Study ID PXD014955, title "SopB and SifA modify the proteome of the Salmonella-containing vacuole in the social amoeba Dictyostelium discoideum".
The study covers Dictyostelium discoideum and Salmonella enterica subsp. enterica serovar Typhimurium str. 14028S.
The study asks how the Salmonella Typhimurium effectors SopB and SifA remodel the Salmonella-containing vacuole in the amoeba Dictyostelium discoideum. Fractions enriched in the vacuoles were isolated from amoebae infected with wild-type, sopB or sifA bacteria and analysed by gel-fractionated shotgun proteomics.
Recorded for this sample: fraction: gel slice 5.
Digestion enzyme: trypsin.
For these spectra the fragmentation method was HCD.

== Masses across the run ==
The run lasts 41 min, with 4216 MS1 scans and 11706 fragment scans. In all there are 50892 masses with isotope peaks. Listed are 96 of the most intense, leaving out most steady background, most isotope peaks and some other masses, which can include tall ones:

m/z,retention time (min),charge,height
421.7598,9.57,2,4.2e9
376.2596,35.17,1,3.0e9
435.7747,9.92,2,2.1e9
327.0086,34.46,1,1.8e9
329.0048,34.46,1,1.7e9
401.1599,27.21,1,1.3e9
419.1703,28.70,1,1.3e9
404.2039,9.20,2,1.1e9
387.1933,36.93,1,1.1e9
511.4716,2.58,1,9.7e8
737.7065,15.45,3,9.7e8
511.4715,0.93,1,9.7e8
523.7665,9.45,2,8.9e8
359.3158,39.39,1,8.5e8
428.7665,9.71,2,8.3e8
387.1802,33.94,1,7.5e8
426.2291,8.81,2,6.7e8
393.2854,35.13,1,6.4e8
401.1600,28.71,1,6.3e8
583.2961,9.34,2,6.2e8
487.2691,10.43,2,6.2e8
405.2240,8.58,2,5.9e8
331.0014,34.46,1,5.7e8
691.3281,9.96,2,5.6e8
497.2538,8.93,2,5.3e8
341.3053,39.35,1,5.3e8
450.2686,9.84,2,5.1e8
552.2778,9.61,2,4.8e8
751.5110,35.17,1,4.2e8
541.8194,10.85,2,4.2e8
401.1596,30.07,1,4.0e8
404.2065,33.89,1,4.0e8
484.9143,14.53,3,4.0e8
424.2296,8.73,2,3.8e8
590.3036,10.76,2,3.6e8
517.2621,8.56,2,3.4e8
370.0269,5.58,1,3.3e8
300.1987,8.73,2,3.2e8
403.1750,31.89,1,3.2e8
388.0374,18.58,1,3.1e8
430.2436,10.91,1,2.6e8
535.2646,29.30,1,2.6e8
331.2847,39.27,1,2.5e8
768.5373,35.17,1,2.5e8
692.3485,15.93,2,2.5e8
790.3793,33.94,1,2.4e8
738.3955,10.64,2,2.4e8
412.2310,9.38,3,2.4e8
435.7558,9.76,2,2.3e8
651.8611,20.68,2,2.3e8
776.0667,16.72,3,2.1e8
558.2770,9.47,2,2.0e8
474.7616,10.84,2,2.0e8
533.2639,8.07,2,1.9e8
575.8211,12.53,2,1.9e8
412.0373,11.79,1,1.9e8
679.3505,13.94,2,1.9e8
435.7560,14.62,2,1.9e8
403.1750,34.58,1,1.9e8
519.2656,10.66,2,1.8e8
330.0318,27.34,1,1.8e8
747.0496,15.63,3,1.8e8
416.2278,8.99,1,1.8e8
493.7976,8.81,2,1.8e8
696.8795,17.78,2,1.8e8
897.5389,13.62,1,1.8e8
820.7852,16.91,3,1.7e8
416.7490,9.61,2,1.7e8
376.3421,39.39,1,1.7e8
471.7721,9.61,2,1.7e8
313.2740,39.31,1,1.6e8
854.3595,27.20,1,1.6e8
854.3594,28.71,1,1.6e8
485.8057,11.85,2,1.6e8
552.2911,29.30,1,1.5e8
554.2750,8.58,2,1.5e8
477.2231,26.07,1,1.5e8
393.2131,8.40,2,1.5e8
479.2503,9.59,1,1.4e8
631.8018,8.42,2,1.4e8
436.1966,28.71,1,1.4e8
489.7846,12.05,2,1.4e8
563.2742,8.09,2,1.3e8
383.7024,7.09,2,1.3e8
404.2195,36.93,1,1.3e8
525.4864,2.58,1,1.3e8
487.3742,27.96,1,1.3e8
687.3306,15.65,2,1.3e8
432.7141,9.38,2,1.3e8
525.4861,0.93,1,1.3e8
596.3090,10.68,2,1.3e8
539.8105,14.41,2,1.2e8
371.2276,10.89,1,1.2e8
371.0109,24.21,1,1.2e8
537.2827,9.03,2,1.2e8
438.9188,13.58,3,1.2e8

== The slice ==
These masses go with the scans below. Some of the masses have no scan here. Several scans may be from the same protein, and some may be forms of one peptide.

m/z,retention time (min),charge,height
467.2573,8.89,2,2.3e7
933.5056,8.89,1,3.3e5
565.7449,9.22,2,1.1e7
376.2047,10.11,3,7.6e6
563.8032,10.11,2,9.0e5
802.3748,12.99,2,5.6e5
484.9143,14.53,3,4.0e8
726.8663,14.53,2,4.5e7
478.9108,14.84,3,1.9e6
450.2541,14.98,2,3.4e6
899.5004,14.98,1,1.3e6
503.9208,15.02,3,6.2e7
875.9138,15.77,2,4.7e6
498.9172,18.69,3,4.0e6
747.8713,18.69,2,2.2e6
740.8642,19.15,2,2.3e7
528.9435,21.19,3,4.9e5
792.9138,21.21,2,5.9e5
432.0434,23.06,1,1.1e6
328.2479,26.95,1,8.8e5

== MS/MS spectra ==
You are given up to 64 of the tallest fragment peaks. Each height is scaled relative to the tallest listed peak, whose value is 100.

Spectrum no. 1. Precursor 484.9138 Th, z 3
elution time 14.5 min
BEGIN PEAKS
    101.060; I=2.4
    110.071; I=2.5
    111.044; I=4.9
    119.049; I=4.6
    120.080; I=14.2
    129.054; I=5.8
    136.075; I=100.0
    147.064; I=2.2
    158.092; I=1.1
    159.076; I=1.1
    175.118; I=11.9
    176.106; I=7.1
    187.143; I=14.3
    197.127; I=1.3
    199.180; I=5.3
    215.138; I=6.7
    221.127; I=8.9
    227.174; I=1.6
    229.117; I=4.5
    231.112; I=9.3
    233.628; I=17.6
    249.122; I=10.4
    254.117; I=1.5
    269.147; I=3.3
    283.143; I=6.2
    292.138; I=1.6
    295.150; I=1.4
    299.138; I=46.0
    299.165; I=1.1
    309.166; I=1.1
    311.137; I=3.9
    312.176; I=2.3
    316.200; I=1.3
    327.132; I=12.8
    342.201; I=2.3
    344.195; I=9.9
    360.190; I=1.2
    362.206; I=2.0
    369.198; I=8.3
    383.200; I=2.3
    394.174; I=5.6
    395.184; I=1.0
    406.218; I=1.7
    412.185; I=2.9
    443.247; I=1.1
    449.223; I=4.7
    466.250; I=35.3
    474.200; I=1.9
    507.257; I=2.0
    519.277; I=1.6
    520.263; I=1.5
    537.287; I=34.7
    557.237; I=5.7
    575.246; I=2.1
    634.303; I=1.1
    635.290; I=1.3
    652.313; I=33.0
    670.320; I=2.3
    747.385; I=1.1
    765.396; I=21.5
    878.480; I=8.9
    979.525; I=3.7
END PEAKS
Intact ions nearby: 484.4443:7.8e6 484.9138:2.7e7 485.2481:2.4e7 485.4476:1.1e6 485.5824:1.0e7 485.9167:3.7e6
Top hit: YYFTIIDAPGHR
Reliability: 99%
Source protein: Elongation factor 1-alpha (eef1a1, P0CT31)
What each peak is:
110.071 → immonium H
120.080 → immonium F
136.075 → immonium Y
158.092 → y1-NH3
175.118 → y1
187.143 → int. TI-CO
197.127 → int. TI-H2O
199.180 → int. II-CO
215.138 → int. TI
221.127 → int. FT-CO
227.174 → int. II
229.117 → int. ID
231.112 → int. FT-H2O
233.628 → y4²⁺
249.122 → int. FT
269.147 → y5²⁺
283.143 → int. YF-CO
292.138 → int. PGH
295.150 → y2-NH3
299.138 → a2
311.137 → int. YF
312.176 → y2
327.132 → b2
342.201 → int. IID
344.195 → int. FTI-H2O
362.206 → int. FTI
369.198 → y3
383.200 → y7²⁺
394.174 → int. YFT-H2O
412.185 → int. YFT
443.247 → int. TIID
449.223 → y4-NH3
466.250 → y4
474.200 → b3
520.263 → y5-NH3
537.287 → y5
557.237 → b4-H2O
575.246 → b4
634.303 → y6-H2O
635.290 → y6-NH3
652.313 → y6
670.320 → b5-H2O
747.385 → y7-H2O
765.396 → y7
878.480 → y8
979.525 → y9

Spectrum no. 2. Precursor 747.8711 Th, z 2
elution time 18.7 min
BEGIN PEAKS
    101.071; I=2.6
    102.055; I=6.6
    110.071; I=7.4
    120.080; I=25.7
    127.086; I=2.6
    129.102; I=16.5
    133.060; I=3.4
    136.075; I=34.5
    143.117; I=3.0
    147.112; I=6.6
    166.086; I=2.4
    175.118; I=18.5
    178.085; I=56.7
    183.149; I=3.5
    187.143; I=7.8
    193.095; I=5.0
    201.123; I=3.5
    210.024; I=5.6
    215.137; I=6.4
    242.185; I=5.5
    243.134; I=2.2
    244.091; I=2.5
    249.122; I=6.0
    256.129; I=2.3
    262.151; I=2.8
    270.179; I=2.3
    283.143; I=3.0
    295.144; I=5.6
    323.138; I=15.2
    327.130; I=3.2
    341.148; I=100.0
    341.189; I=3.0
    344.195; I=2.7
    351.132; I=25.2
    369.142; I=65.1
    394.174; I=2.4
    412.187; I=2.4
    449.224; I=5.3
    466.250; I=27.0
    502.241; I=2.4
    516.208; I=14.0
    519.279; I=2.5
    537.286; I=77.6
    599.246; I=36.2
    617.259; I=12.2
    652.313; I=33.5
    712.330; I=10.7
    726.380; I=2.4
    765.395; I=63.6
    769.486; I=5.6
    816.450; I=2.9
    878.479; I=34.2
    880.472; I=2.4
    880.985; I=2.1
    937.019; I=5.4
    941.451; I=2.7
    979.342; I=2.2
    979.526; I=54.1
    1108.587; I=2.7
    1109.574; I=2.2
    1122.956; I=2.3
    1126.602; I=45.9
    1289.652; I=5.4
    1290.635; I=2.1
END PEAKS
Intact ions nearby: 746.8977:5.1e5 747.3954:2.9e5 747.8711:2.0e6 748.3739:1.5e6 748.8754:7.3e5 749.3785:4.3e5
Relative to scan 1, the neutral mass is about 42.01 Da heavier. The peaks in common include scan 1's y1, y4, y5, y6, y7, y8 and y9. Shifted by that mass: scan 1's b2 to 369.142, b3 to 516.208, b4 to 617.259.
Top hit: (ac)-YYFTIIDAPGHR
Reliability: 90%
Source protein: Elongation factor 1-alpha (eef1a1, P0CT31)
What each peak is:
110.071 → immonium H
120.080 → immonium F
136.075 → immonium Y
175.118 → y1
178.085 → a1
187.143 → int. TI-CO
215.137 → int. TI
249.122 → int. FT
341.148 → a2
351.132 → b2-H2O
369.142 → b2
394.174 → int. YFT-H2O
412.187 → int. YFT
449.224 → y4-NH3
466.250 → y4
516.208 → b3
537.286 → y5
599.246 → b4-H2O
617.259 → b4
652.313 → y6
712.330 → b5-H2O
765.395 → y7
878.479 → y8
979.526 → y9
1108.587 → y10-H2O
1109.574 → y10-NH3
1126.602 → y10
1289.652 → y11

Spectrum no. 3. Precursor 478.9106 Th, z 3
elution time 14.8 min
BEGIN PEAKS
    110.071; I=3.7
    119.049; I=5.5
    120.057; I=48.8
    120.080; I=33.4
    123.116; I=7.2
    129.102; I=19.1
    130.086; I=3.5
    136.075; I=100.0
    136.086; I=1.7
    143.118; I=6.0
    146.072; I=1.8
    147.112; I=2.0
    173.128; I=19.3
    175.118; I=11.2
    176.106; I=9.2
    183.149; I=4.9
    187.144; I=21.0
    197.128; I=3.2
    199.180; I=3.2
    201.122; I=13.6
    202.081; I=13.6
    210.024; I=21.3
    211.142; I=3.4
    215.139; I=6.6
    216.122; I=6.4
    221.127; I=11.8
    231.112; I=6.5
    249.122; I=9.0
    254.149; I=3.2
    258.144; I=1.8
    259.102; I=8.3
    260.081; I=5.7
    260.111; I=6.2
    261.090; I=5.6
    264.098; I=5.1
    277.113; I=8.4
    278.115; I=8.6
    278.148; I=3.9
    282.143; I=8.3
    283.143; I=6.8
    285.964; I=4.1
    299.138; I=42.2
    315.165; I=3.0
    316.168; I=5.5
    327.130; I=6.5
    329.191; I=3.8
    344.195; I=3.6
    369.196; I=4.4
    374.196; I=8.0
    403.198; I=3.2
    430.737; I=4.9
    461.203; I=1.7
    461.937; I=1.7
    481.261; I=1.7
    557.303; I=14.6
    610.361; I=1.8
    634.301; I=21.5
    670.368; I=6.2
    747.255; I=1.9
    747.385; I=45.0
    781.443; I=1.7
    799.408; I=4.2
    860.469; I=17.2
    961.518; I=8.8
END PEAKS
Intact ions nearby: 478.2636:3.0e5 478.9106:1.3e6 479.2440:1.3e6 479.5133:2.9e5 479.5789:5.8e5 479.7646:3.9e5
Compared with scan 1, the neutral mass is about 18.01 Da lighter. Recurring here: that scan's b2, y1 and y3. Shifted by that mass, divided by the ion's charge: that scan's y6 to 634.301, y7 to 747.385, y7²⁺ to 374.196, y8 to 860.469, y9 to 961.518.
Top hit: YYFTIID(-h2o)APGHR
Reliability: 85%
Source protein: Elongation factor 1-alpha (eef1a1, P0CT31)
What each peak is:
110.071 → immonium H
120.080 → immonium F
136.075 → immonium Y
175.118 → y1
187.144 → int. TI-CO
197.128 → int. TI-H2O
215.139 → int. TI
221.127 → int. FT-CO
231.112 → int. FT-H2O
249.122 → int. FT
282.143 → int. ID(-h2o)A
299.138 → a2
327.130 → b2
369.196 → y3
374.196 → y7²⁺
430.737 → y8²⁺
481.261 → y9²⁺
634.301 → y6
747.385 → y7
860.469 → y8
961.518 → y9

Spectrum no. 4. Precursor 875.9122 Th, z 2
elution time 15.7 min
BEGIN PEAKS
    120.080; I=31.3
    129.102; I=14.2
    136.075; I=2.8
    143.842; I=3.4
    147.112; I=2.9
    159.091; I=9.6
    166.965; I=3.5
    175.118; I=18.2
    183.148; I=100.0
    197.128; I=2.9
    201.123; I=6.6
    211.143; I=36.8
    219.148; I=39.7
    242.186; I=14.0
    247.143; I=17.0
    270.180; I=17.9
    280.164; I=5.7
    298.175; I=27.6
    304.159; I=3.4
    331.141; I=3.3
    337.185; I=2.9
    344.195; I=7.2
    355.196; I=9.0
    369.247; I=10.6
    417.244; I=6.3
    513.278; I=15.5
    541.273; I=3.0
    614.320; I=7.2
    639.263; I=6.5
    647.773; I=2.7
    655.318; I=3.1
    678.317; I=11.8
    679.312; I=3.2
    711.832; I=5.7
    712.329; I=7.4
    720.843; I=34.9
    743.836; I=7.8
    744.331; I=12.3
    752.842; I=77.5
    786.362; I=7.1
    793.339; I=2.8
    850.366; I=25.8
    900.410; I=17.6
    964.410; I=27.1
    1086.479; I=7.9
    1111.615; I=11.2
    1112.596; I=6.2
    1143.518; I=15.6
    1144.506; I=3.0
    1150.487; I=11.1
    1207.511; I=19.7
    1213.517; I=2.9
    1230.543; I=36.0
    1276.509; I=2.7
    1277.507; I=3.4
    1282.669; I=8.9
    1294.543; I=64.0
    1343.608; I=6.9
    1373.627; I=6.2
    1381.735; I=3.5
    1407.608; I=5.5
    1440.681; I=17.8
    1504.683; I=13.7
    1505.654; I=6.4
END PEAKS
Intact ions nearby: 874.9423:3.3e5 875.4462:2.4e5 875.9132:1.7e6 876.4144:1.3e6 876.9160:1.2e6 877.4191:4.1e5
Top hit: FVPISGWNGDNM(ox)LER
Reliability: 99%
Source protein: Elongation factor 1-alpha (eef1a1, P0CT31)
What each peak is:
120.080 → immonium F
159.091 → immonium W
175.118 → y1
183.148 → int. PI-CO
197.128 → int. VP
201.123 → int. IS
211.143 → int. PI
219.148 → a2
247.143 → b2
280.164 → int. PIS-H2O
298.175 → int. PIS
304.159 → y2
331.141 → int. SGW
344.195 → b3
355.196 → int. PISG
417.244 → y3
541.273 → int. PISGW
614.320 → y5-CH4SO
639.263 → y11-NH3²⁺
647.773 → y11²⁺
655.318 → int. PISGWN
678.317 → y5
720.843 → y13-CH4SO²⁺
743.836 → y13-H2O²⁺
744.331 → y13-NH3²⁺
752.842 → y13²⁺
793.339 → y6
850.366 → y7
900.410 → y8-CH4SO
964.410 → y8
1143.518 → y10-CH4SO
1150.487 → y9
1207.511 → y10
1230.543 → y11-CH4SO
1277.507 → y11-NH3
1294.543 → y11
1407.608 → y12
1440.681 → y13-CH4SO
1504.683 → y13

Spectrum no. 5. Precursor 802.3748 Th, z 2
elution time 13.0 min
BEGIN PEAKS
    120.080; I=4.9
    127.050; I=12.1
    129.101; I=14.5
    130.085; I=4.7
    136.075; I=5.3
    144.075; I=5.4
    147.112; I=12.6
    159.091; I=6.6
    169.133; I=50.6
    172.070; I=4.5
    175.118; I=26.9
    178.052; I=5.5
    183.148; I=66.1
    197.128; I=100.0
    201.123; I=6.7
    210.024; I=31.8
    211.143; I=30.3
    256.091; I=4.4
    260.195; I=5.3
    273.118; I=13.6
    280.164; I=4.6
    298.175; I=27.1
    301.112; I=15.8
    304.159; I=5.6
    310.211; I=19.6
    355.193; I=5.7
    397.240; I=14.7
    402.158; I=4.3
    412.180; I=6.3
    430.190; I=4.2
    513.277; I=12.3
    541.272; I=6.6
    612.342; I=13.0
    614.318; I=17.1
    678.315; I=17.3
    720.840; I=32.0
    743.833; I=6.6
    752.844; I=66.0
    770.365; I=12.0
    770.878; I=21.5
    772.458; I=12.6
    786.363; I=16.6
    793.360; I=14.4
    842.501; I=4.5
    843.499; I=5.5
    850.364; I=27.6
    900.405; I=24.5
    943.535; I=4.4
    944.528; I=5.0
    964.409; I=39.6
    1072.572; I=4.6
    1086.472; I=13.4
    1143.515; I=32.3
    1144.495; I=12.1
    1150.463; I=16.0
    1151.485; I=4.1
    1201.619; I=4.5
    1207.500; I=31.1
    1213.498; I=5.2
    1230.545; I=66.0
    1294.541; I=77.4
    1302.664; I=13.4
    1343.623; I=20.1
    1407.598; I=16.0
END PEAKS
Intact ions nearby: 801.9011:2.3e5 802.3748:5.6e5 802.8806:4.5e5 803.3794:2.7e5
Compared with scan 4, this peptide measures about 147.07 Da lighter. Recurring here: scan 4's y1, y2, y5, y7, y8, y10, y11 and y13²⁺.
Top hit: VPISGWNGDNM(ox)LER
Reliability: 90%
Source protein: Elongation factor 1-alpha (eef1a1, P0CT31)
What each peak is:
144.075 → int. NG-CO
159.091 → immonium W
169.133 → a2
172.070 → int. NG
175.118 → y1
183.148 → int. PI-CO
197.128 → b2
201.123 → int. IS
211.143 → int. PI
280.164 → int. PIS-H2O
298.175 → int. PIS
304.159 → y2
310.211 → b3
355.193 → int. PISG
397.240 → b4
541.272 → int. PISGW
614.318 → y5-CH4SO
678.315 → y5
720.840 → y13-CH4SO²⁺
743.833 → y13-H2O²⁺
752.844 → y13²⁺
850.364 → y7
900.405 → y8-CH4SO
964.409 → y8
1143.515 → y10-CH4SO
1207.500 → y10
1230.545 → y11-CH4SO
1294.541 → y11
1343.623 → y12-CH4SO

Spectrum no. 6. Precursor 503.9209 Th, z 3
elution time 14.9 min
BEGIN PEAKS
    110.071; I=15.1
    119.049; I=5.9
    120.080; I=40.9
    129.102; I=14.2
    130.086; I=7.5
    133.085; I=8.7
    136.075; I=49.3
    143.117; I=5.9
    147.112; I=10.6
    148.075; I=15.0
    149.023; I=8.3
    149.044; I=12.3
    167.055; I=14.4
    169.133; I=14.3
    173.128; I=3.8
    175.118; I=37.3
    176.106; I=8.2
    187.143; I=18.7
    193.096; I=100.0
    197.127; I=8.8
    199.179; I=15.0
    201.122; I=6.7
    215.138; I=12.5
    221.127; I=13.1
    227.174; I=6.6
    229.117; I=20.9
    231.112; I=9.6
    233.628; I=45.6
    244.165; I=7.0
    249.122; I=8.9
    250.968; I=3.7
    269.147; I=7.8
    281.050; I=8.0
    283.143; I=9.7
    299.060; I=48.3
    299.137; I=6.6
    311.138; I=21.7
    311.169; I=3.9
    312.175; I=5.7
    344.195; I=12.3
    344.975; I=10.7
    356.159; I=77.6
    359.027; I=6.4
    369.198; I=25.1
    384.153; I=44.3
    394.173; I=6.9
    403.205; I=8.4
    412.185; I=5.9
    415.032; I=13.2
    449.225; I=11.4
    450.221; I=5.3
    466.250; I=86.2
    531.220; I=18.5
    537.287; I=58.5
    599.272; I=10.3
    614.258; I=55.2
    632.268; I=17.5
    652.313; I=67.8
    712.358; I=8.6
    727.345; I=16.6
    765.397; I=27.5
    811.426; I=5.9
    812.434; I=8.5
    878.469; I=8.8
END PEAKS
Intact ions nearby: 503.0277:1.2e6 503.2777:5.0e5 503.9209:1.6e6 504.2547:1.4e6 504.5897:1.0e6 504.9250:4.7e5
Compared with scan 1, this peptide measures about 57.02 Da heavier. The peaks in common include that scan's y2, y3, y4, y4²⁺, y5, y5²⁺, y6 and y7. Moved by the same mass: that scan's b2 to 384.153, b3 to 531.220, b4 to 632.268.
Top hit: (cam)-YYFTIIDAPGHR
Reliability: 75%
Source protein: Elongation factor 1-alpha (eef1a1, P0CT31), if the peptide is right
What each peak is:
110.071 → immonium H
120.080 → immonium F
136.075 → immonium Y
175.118 → y1
187.143 → int. TI-CO
193.096 → a1
197.127 → int. TI-H2O
199.179 → int. II-CO
201.122 → int. ID-CO
215.138 → int. TI
221.127 → int. FT-CO
227.174 → int. II
229.117 → int. ID
231.112 → int. FT-H2O
233.628 → y4²⁺
249.122 → int. FT
269.147 → y5²⁺
283.143 → int. YF-CO
311.138 → int. YF
312.175 → y2
356.159 → a2
369.198 → y3
384.153 → b2
394.173 → int. YFT-H2O
412.185 → int. YFT
449.225 → y4-NH3
466.250 → y4
531.220 → b3
537.287 → y5
614.258 → b4-H2O
632.268 → b4
652.313 → y6
727.345 → b5-H2O
765.397 → y7

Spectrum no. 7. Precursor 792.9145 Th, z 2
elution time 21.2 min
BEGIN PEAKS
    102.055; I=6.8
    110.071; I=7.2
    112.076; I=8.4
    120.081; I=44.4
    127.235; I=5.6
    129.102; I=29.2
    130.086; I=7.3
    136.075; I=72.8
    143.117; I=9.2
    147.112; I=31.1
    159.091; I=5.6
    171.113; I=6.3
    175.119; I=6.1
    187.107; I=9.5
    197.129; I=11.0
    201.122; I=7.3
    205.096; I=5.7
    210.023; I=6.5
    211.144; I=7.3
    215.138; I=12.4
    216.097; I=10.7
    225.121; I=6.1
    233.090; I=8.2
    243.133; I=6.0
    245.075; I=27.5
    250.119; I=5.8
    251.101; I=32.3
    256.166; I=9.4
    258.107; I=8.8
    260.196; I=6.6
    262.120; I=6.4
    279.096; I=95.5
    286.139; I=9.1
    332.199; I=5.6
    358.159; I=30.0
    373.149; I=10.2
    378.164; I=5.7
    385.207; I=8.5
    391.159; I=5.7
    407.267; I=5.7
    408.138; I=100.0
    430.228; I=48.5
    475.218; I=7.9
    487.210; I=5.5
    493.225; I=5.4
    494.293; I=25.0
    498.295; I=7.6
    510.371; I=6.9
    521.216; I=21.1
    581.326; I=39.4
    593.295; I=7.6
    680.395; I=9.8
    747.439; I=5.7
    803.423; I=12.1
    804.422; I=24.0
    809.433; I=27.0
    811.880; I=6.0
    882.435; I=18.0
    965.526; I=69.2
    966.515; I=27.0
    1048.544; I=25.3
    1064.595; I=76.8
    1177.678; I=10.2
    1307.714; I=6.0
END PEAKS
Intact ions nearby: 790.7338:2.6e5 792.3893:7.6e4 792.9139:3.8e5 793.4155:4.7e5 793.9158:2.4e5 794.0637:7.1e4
Top hit: YDEIVK(fo)EVSSFIK
Reliability: 90%
Source protein: Elongation factor 1-alpha (eef1a1, P0CT31)
What each peak is:
102.055 → immonium E
120.081 → immonium F
129.102 → y1-H2O
130.086 → y1-NH3
136.075 → immonium Y
147.112 → y1
187.107 → int. VS
215.138 → int. EI-CO
225.121 → int. EI-H2O
243.133 → int. EI
245.075 → int. DE
251.101 → a2
256.166 → int. VK(fo)
260.196 → y2
279.096 → b2
286.139 → int. K(fo)E
358.159 → int. DEI
385.207 → int. VK(fo)E
407.267 → y3
408.138 → b3
494.293 → y4
581.326 → y5
680.395 → y6
809.433 → y7
965.526 → y8
1064.595 → y9
1177.678 → y10

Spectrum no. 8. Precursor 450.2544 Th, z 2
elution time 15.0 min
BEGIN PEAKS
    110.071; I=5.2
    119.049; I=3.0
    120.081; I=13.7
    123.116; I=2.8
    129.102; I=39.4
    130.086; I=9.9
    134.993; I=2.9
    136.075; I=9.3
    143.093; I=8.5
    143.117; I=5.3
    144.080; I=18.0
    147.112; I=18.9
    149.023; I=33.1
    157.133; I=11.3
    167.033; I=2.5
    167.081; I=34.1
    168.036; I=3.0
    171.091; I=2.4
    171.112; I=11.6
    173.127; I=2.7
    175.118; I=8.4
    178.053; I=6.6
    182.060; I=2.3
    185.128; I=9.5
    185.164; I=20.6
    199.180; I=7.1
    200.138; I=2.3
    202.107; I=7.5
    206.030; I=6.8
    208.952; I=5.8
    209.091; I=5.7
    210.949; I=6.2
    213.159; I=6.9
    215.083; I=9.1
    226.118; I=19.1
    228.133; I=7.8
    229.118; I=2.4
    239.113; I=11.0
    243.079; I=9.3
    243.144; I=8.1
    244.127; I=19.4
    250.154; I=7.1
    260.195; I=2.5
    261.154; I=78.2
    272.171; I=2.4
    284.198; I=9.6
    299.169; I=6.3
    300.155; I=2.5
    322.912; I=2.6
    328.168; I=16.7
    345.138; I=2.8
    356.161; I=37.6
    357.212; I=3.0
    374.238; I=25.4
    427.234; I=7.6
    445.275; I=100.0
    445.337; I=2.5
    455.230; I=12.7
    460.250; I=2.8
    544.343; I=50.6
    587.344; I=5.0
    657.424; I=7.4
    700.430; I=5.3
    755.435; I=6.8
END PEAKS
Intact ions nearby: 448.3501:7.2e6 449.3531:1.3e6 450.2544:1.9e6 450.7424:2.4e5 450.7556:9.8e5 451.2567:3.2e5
Top hit: (pyro)-QMIVAINK
Reliability: 99%
Source protein: Elongation factor 1-alpha (eef1a1, P0CT31)
What each peak is:
129.102 → y1-H2O
130.086 → y1-NH3
143.117 → int. VA-CO
147.112 → y1
157.133 → int. AI-CO
171.112 → int. VA
185.128 → int. AI
185.164 → int. IV-CO
200.138 → int. IN-CO
213.159 → int. IV
215.083 → a2
228.133 → int. IN
243.079 → b2
243.144 → y2-H2O
244.127 → y2-NH3
261.154 → y2
299.169 → int. AIN
328.168 → a3
356.161 → b3
357.212 → y3-NH3
374.238 → y3
427.234 → a4
445.275 → y4
455.230 → b4
544.343 → y5
657.424 → y6

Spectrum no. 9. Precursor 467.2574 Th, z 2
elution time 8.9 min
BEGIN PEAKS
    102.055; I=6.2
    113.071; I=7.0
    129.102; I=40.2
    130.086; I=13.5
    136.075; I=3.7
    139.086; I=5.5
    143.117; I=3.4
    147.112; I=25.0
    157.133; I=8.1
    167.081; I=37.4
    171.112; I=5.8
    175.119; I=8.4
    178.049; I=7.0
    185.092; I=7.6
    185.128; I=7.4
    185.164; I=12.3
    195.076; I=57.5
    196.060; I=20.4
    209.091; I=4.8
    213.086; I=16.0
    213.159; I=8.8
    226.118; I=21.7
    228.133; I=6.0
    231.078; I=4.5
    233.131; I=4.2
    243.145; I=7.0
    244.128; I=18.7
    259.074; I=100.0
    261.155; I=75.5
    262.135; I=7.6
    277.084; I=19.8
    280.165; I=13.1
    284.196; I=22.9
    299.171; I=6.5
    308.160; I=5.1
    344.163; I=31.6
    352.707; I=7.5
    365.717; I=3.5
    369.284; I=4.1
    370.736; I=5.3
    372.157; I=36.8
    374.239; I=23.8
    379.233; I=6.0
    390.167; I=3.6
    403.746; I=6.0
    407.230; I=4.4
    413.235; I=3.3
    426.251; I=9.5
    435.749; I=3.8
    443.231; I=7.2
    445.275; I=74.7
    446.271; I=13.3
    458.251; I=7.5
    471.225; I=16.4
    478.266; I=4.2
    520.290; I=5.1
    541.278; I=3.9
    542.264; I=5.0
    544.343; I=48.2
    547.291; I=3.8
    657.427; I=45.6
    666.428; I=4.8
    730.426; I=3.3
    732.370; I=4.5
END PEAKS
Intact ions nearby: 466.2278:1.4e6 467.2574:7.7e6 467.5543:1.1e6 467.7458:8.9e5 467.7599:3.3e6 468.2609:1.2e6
Against scan 8, the neutral mass is about 34.01 Da heavier. Recurring here: scan 8's y1, y2, y3, y4, y5 and y6. Moved by the same mass: that scan's b2 to 277.084, b3 to 390.167.
Top hit: Q(deam)M(ox)IVAINK
Reliability: 99%
Source protein: Elongation factor 1-alpha (eef1a1, P0CT31)
What each peak is:
102.055 → a1
129.102 → y1-H2O
130.086 → y1-NH3
143.117 → int. VA-CO
147.112 → y1
157.133 → int. AI-CO
171.112 → int. VA
185.128 → int. AI
185.164 → int. IV-CO
213.086 → b2-CH4SO
213.159 → int. IV
228.133 → int. IN
243.145 → y2-H2O
244.128 → y2-NH3
259.074 → b2-H2O
261.155 → y2
277.084 → b2
284.196 → int. IVA
299.171 → int. AIN
372.157 → b3-H2O
374.239 → y3
390.167 → b3
445.275 → y4
458.251 → prec-H2O²⁺
471.225 → b4-H2O
542.264 → b5-H2O
544.343 → y5
657.427 → y6

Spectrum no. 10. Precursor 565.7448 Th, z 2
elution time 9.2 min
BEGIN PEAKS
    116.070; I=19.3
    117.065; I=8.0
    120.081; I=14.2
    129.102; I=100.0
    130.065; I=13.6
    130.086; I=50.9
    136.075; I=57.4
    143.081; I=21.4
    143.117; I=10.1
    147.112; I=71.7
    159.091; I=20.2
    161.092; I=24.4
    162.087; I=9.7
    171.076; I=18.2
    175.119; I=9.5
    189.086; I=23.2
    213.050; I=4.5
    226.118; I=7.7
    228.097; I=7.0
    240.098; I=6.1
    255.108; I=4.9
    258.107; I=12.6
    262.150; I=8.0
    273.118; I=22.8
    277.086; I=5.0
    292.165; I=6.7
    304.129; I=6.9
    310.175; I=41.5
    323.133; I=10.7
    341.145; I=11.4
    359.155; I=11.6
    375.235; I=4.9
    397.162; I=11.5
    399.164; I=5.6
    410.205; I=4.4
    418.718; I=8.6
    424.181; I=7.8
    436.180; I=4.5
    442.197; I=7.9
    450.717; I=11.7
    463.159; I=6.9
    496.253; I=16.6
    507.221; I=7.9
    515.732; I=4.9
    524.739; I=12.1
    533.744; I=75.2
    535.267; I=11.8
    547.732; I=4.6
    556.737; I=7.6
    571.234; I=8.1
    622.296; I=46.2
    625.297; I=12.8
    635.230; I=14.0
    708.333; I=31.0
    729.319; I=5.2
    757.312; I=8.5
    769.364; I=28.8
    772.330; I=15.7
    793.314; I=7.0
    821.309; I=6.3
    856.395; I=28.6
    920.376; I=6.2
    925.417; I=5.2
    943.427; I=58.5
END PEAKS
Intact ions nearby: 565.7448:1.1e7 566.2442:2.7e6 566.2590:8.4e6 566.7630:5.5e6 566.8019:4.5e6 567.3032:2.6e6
Top hit: (fo)-SDKM(ox)EWYK
Reliability: 80%
Next best: S(fo)DKM(ox)EWYK [10%]
Too few site-determining ions to place the modification firmly.
Source protein: Elongation factor 1-alpha (eef1a1, P0CT31)
What each peak is (first sequence):
129.102 → y1-H2O
130.086 → y1-NH3
136.075 → immonium Y
147.112 → y1
159.091 → immonium W
213.050 → b2-H2O
292.165 → y2-H2O
310.175 → y2
341.145 → b3-H2O
359.155 → b3
418.718 → y6-CH4SO²⁺
450.717 → y6²⁺
496.253 → y3
533.744 → prec-CH4SO²⁺
556.737 → prec-H2O²⁺
571.234 → b5-CH4SO
625.297 → y4
635.230 → b5
708.333 → y5-CH4SO
757.312 → b6-CH4SO
772.330 → y5
793.314 → a6
821.309 → b6
920.376 → b7-CH4SO

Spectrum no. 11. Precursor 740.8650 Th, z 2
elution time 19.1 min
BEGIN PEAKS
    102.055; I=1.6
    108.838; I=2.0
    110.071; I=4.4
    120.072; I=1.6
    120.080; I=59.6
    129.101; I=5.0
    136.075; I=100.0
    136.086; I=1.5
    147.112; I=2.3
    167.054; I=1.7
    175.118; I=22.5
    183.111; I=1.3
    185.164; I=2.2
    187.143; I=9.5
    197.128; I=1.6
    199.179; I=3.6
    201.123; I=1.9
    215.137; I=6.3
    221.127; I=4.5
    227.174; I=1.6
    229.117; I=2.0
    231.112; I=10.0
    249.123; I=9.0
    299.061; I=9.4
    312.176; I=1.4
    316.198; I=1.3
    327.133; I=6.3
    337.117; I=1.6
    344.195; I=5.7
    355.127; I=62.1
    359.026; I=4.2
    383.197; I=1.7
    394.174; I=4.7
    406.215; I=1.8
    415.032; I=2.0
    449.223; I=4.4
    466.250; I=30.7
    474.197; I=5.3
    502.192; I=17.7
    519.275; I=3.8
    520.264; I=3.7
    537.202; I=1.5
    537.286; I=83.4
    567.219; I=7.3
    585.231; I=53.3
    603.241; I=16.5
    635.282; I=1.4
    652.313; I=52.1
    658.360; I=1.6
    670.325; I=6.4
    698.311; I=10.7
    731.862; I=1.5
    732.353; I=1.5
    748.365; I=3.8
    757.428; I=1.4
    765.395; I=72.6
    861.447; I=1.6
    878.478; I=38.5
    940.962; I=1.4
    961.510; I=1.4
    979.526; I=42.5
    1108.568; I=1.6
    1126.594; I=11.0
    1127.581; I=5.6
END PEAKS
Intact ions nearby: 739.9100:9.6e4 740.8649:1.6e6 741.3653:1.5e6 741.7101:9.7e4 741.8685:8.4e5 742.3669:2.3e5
Compared with scan 1, the neutral mass is about 28.00 Da heavier. Shared peaks include that scan's y2, y4, y5, y6, y7, y7²⁺, y8 and y9. Moved by the same mass: scan 1's b2 to 355.127, b3 to 502.192, b4 to 603.241.
Top hit: (fo)-YYFTIIDAPGHR
Reliability: 90%
Source protein: Elongation factor 1-alpha (eef1a1, P0CT31)
What each peak is:
110.071 → immonium H
120.080 → immonium F
136.075 → immonium Y
175.118 → y1
187.143 → int. TI-CO
197.128 → int. TI-H2O
199.179 → int. II-CO
201.123 → int. ID-CO
215.137 → int. TI
221.127 → int. FT-CO
227.174 → int. II
229.117 → int. ID
231.112 → int. FT-H2O
249.123 → int. FT
312.176 → y2
327.133 → a2
337.117 → b2-H2O
355.127 → b2
383.197 → y7²⁺
449.223 → y4-NH3
466.250 → y4
474.197 → a3
502.192 → b3
520.264 → y5-NH3
537.286 → y5
585.231 → b4-H2O
603.241 → b4
635.282 → y6-NH3
652.313 → y6
698.311 → b5-H2O
731.862 → prec-H2O²⁺
732.353 → prec-NH3²⁺
748.365 → y7-NH3
765.395 → y7
861.447 → y8-NH3
878.478 → y8
961.510 → y9-H2O
979.526 → y9
1126.594 → y10

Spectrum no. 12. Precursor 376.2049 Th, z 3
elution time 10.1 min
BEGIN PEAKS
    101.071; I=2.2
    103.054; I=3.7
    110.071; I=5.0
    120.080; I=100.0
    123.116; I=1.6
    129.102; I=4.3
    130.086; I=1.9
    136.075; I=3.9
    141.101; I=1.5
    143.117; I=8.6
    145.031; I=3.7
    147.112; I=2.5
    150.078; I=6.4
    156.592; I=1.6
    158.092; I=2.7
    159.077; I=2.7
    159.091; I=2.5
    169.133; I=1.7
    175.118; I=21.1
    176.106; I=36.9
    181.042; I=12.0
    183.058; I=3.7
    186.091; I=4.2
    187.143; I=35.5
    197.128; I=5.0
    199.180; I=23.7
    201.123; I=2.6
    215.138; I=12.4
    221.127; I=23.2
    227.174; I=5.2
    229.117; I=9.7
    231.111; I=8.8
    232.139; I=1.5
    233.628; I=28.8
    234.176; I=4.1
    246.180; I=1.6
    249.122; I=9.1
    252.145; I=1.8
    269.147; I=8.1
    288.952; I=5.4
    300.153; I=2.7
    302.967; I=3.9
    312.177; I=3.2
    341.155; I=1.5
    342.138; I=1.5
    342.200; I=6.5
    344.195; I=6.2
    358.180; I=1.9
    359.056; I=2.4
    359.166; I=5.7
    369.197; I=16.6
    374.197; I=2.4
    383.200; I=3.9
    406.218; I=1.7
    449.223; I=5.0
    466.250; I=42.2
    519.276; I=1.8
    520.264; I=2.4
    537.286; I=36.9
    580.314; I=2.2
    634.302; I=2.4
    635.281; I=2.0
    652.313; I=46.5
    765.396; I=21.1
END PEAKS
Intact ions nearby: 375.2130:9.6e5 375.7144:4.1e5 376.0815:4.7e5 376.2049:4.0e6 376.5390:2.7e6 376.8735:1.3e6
Relative to scan 1, this peptide measures about 326.13 Da lighter. Shared peaks include scan 1's y3, y4, y4²⁺, y5, y5²⁺, y6, y7 and y7²⁺. Moved by the same mass: scan 1's b4 to 249.122 (b2 here).
Top hit: FTIIDAPGHR
Reliability: 99%
Source protein: Elongation factor 1-alpha (eef1a1, P0CT31)
What each peak is:
110.071 → immonium H
120.080 → immonium F
156.592 → y2²⁺
158.092 → y1-NH3
175.118 → y1
187.143 → int. TI-CO
197.128 → int. TI-H2O
199.180 → int. II-CO
201.123 → int. ID-CO
215.138 → int. TI
221.127 → a2
227.174 → int. II
229.117 → int. ID
231.111 → b2-H2O
233.628 → y4²⁺
249.122 → b2
269.147 → y5²⁺
300.153 → int. IDA
312.177 → y2
342.200 → int. IID
344.195 → b3-H2O
369.197 → y3
374.197 → y7-H2O²⁺
383.200 → y7²⁺
449.223 → y4-NH3
466.250 → y4
520.264 → y5-NH3
537.286 → y5
634.302 → y6-H2O
635.281 → y6-NH3
652.313 → y6
765.396 → y7

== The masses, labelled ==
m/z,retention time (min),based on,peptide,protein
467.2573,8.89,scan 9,Q(deam)M(ox)IVAINK,eef1a1
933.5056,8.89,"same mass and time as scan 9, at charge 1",Q(deam)M(ox)IVAINK,eef1a1
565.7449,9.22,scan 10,(fo)-SDKM(ox)EWYK (site uncertain),eef1a1
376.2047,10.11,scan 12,FTIIDAPGHR,eef1a1
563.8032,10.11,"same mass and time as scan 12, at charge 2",FTIIDAPGHR,eef1a1
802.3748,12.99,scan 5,VPISGWNGDNM(ox)LER,eef1a1
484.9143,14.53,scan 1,YYFTIIDAPGHR,eef1a1
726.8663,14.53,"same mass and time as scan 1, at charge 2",YYFTIIDAPGHR,eef1a1
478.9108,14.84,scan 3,YYFTIID(-h2o)APGHR,eef1a1
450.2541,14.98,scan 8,(pyro)-QMIVAINK,eef1a1
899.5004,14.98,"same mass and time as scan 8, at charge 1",(pyro)-QMIVAINK,eef1a1
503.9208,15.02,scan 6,(cam)-YYFTIIDAPGHR (uncertain),"eef1a1, if the peptide is right"
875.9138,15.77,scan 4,FVPISGWNGDNM(ox)LER,eef1a1
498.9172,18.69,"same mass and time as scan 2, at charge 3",(ac)-YYFTIIDAPGHR,eef1a1
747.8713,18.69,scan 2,(ac)-YYFTIIDAPGHR,eef1a1
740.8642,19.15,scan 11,(fo)-YYFTIIDAPGHR,eef1a1
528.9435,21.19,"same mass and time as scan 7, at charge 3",YDEIVK(fo)EVSSFIK,eef1a1
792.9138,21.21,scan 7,YDEIVK(fo)EVSSFIK,eef1a1
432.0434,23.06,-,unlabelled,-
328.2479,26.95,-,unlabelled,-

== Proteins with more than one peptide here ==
- Scans 1, 2, 3, 4, 5, 7, 8, 9, 10, 11 and 12: 7 peptides of Elongation factor 1-alpha (eef1a1, P0CT31). These scans cover residues 85-96, 147-154, 167-179 and 190-212 of its 453 residues. Scan 6 may belong here too.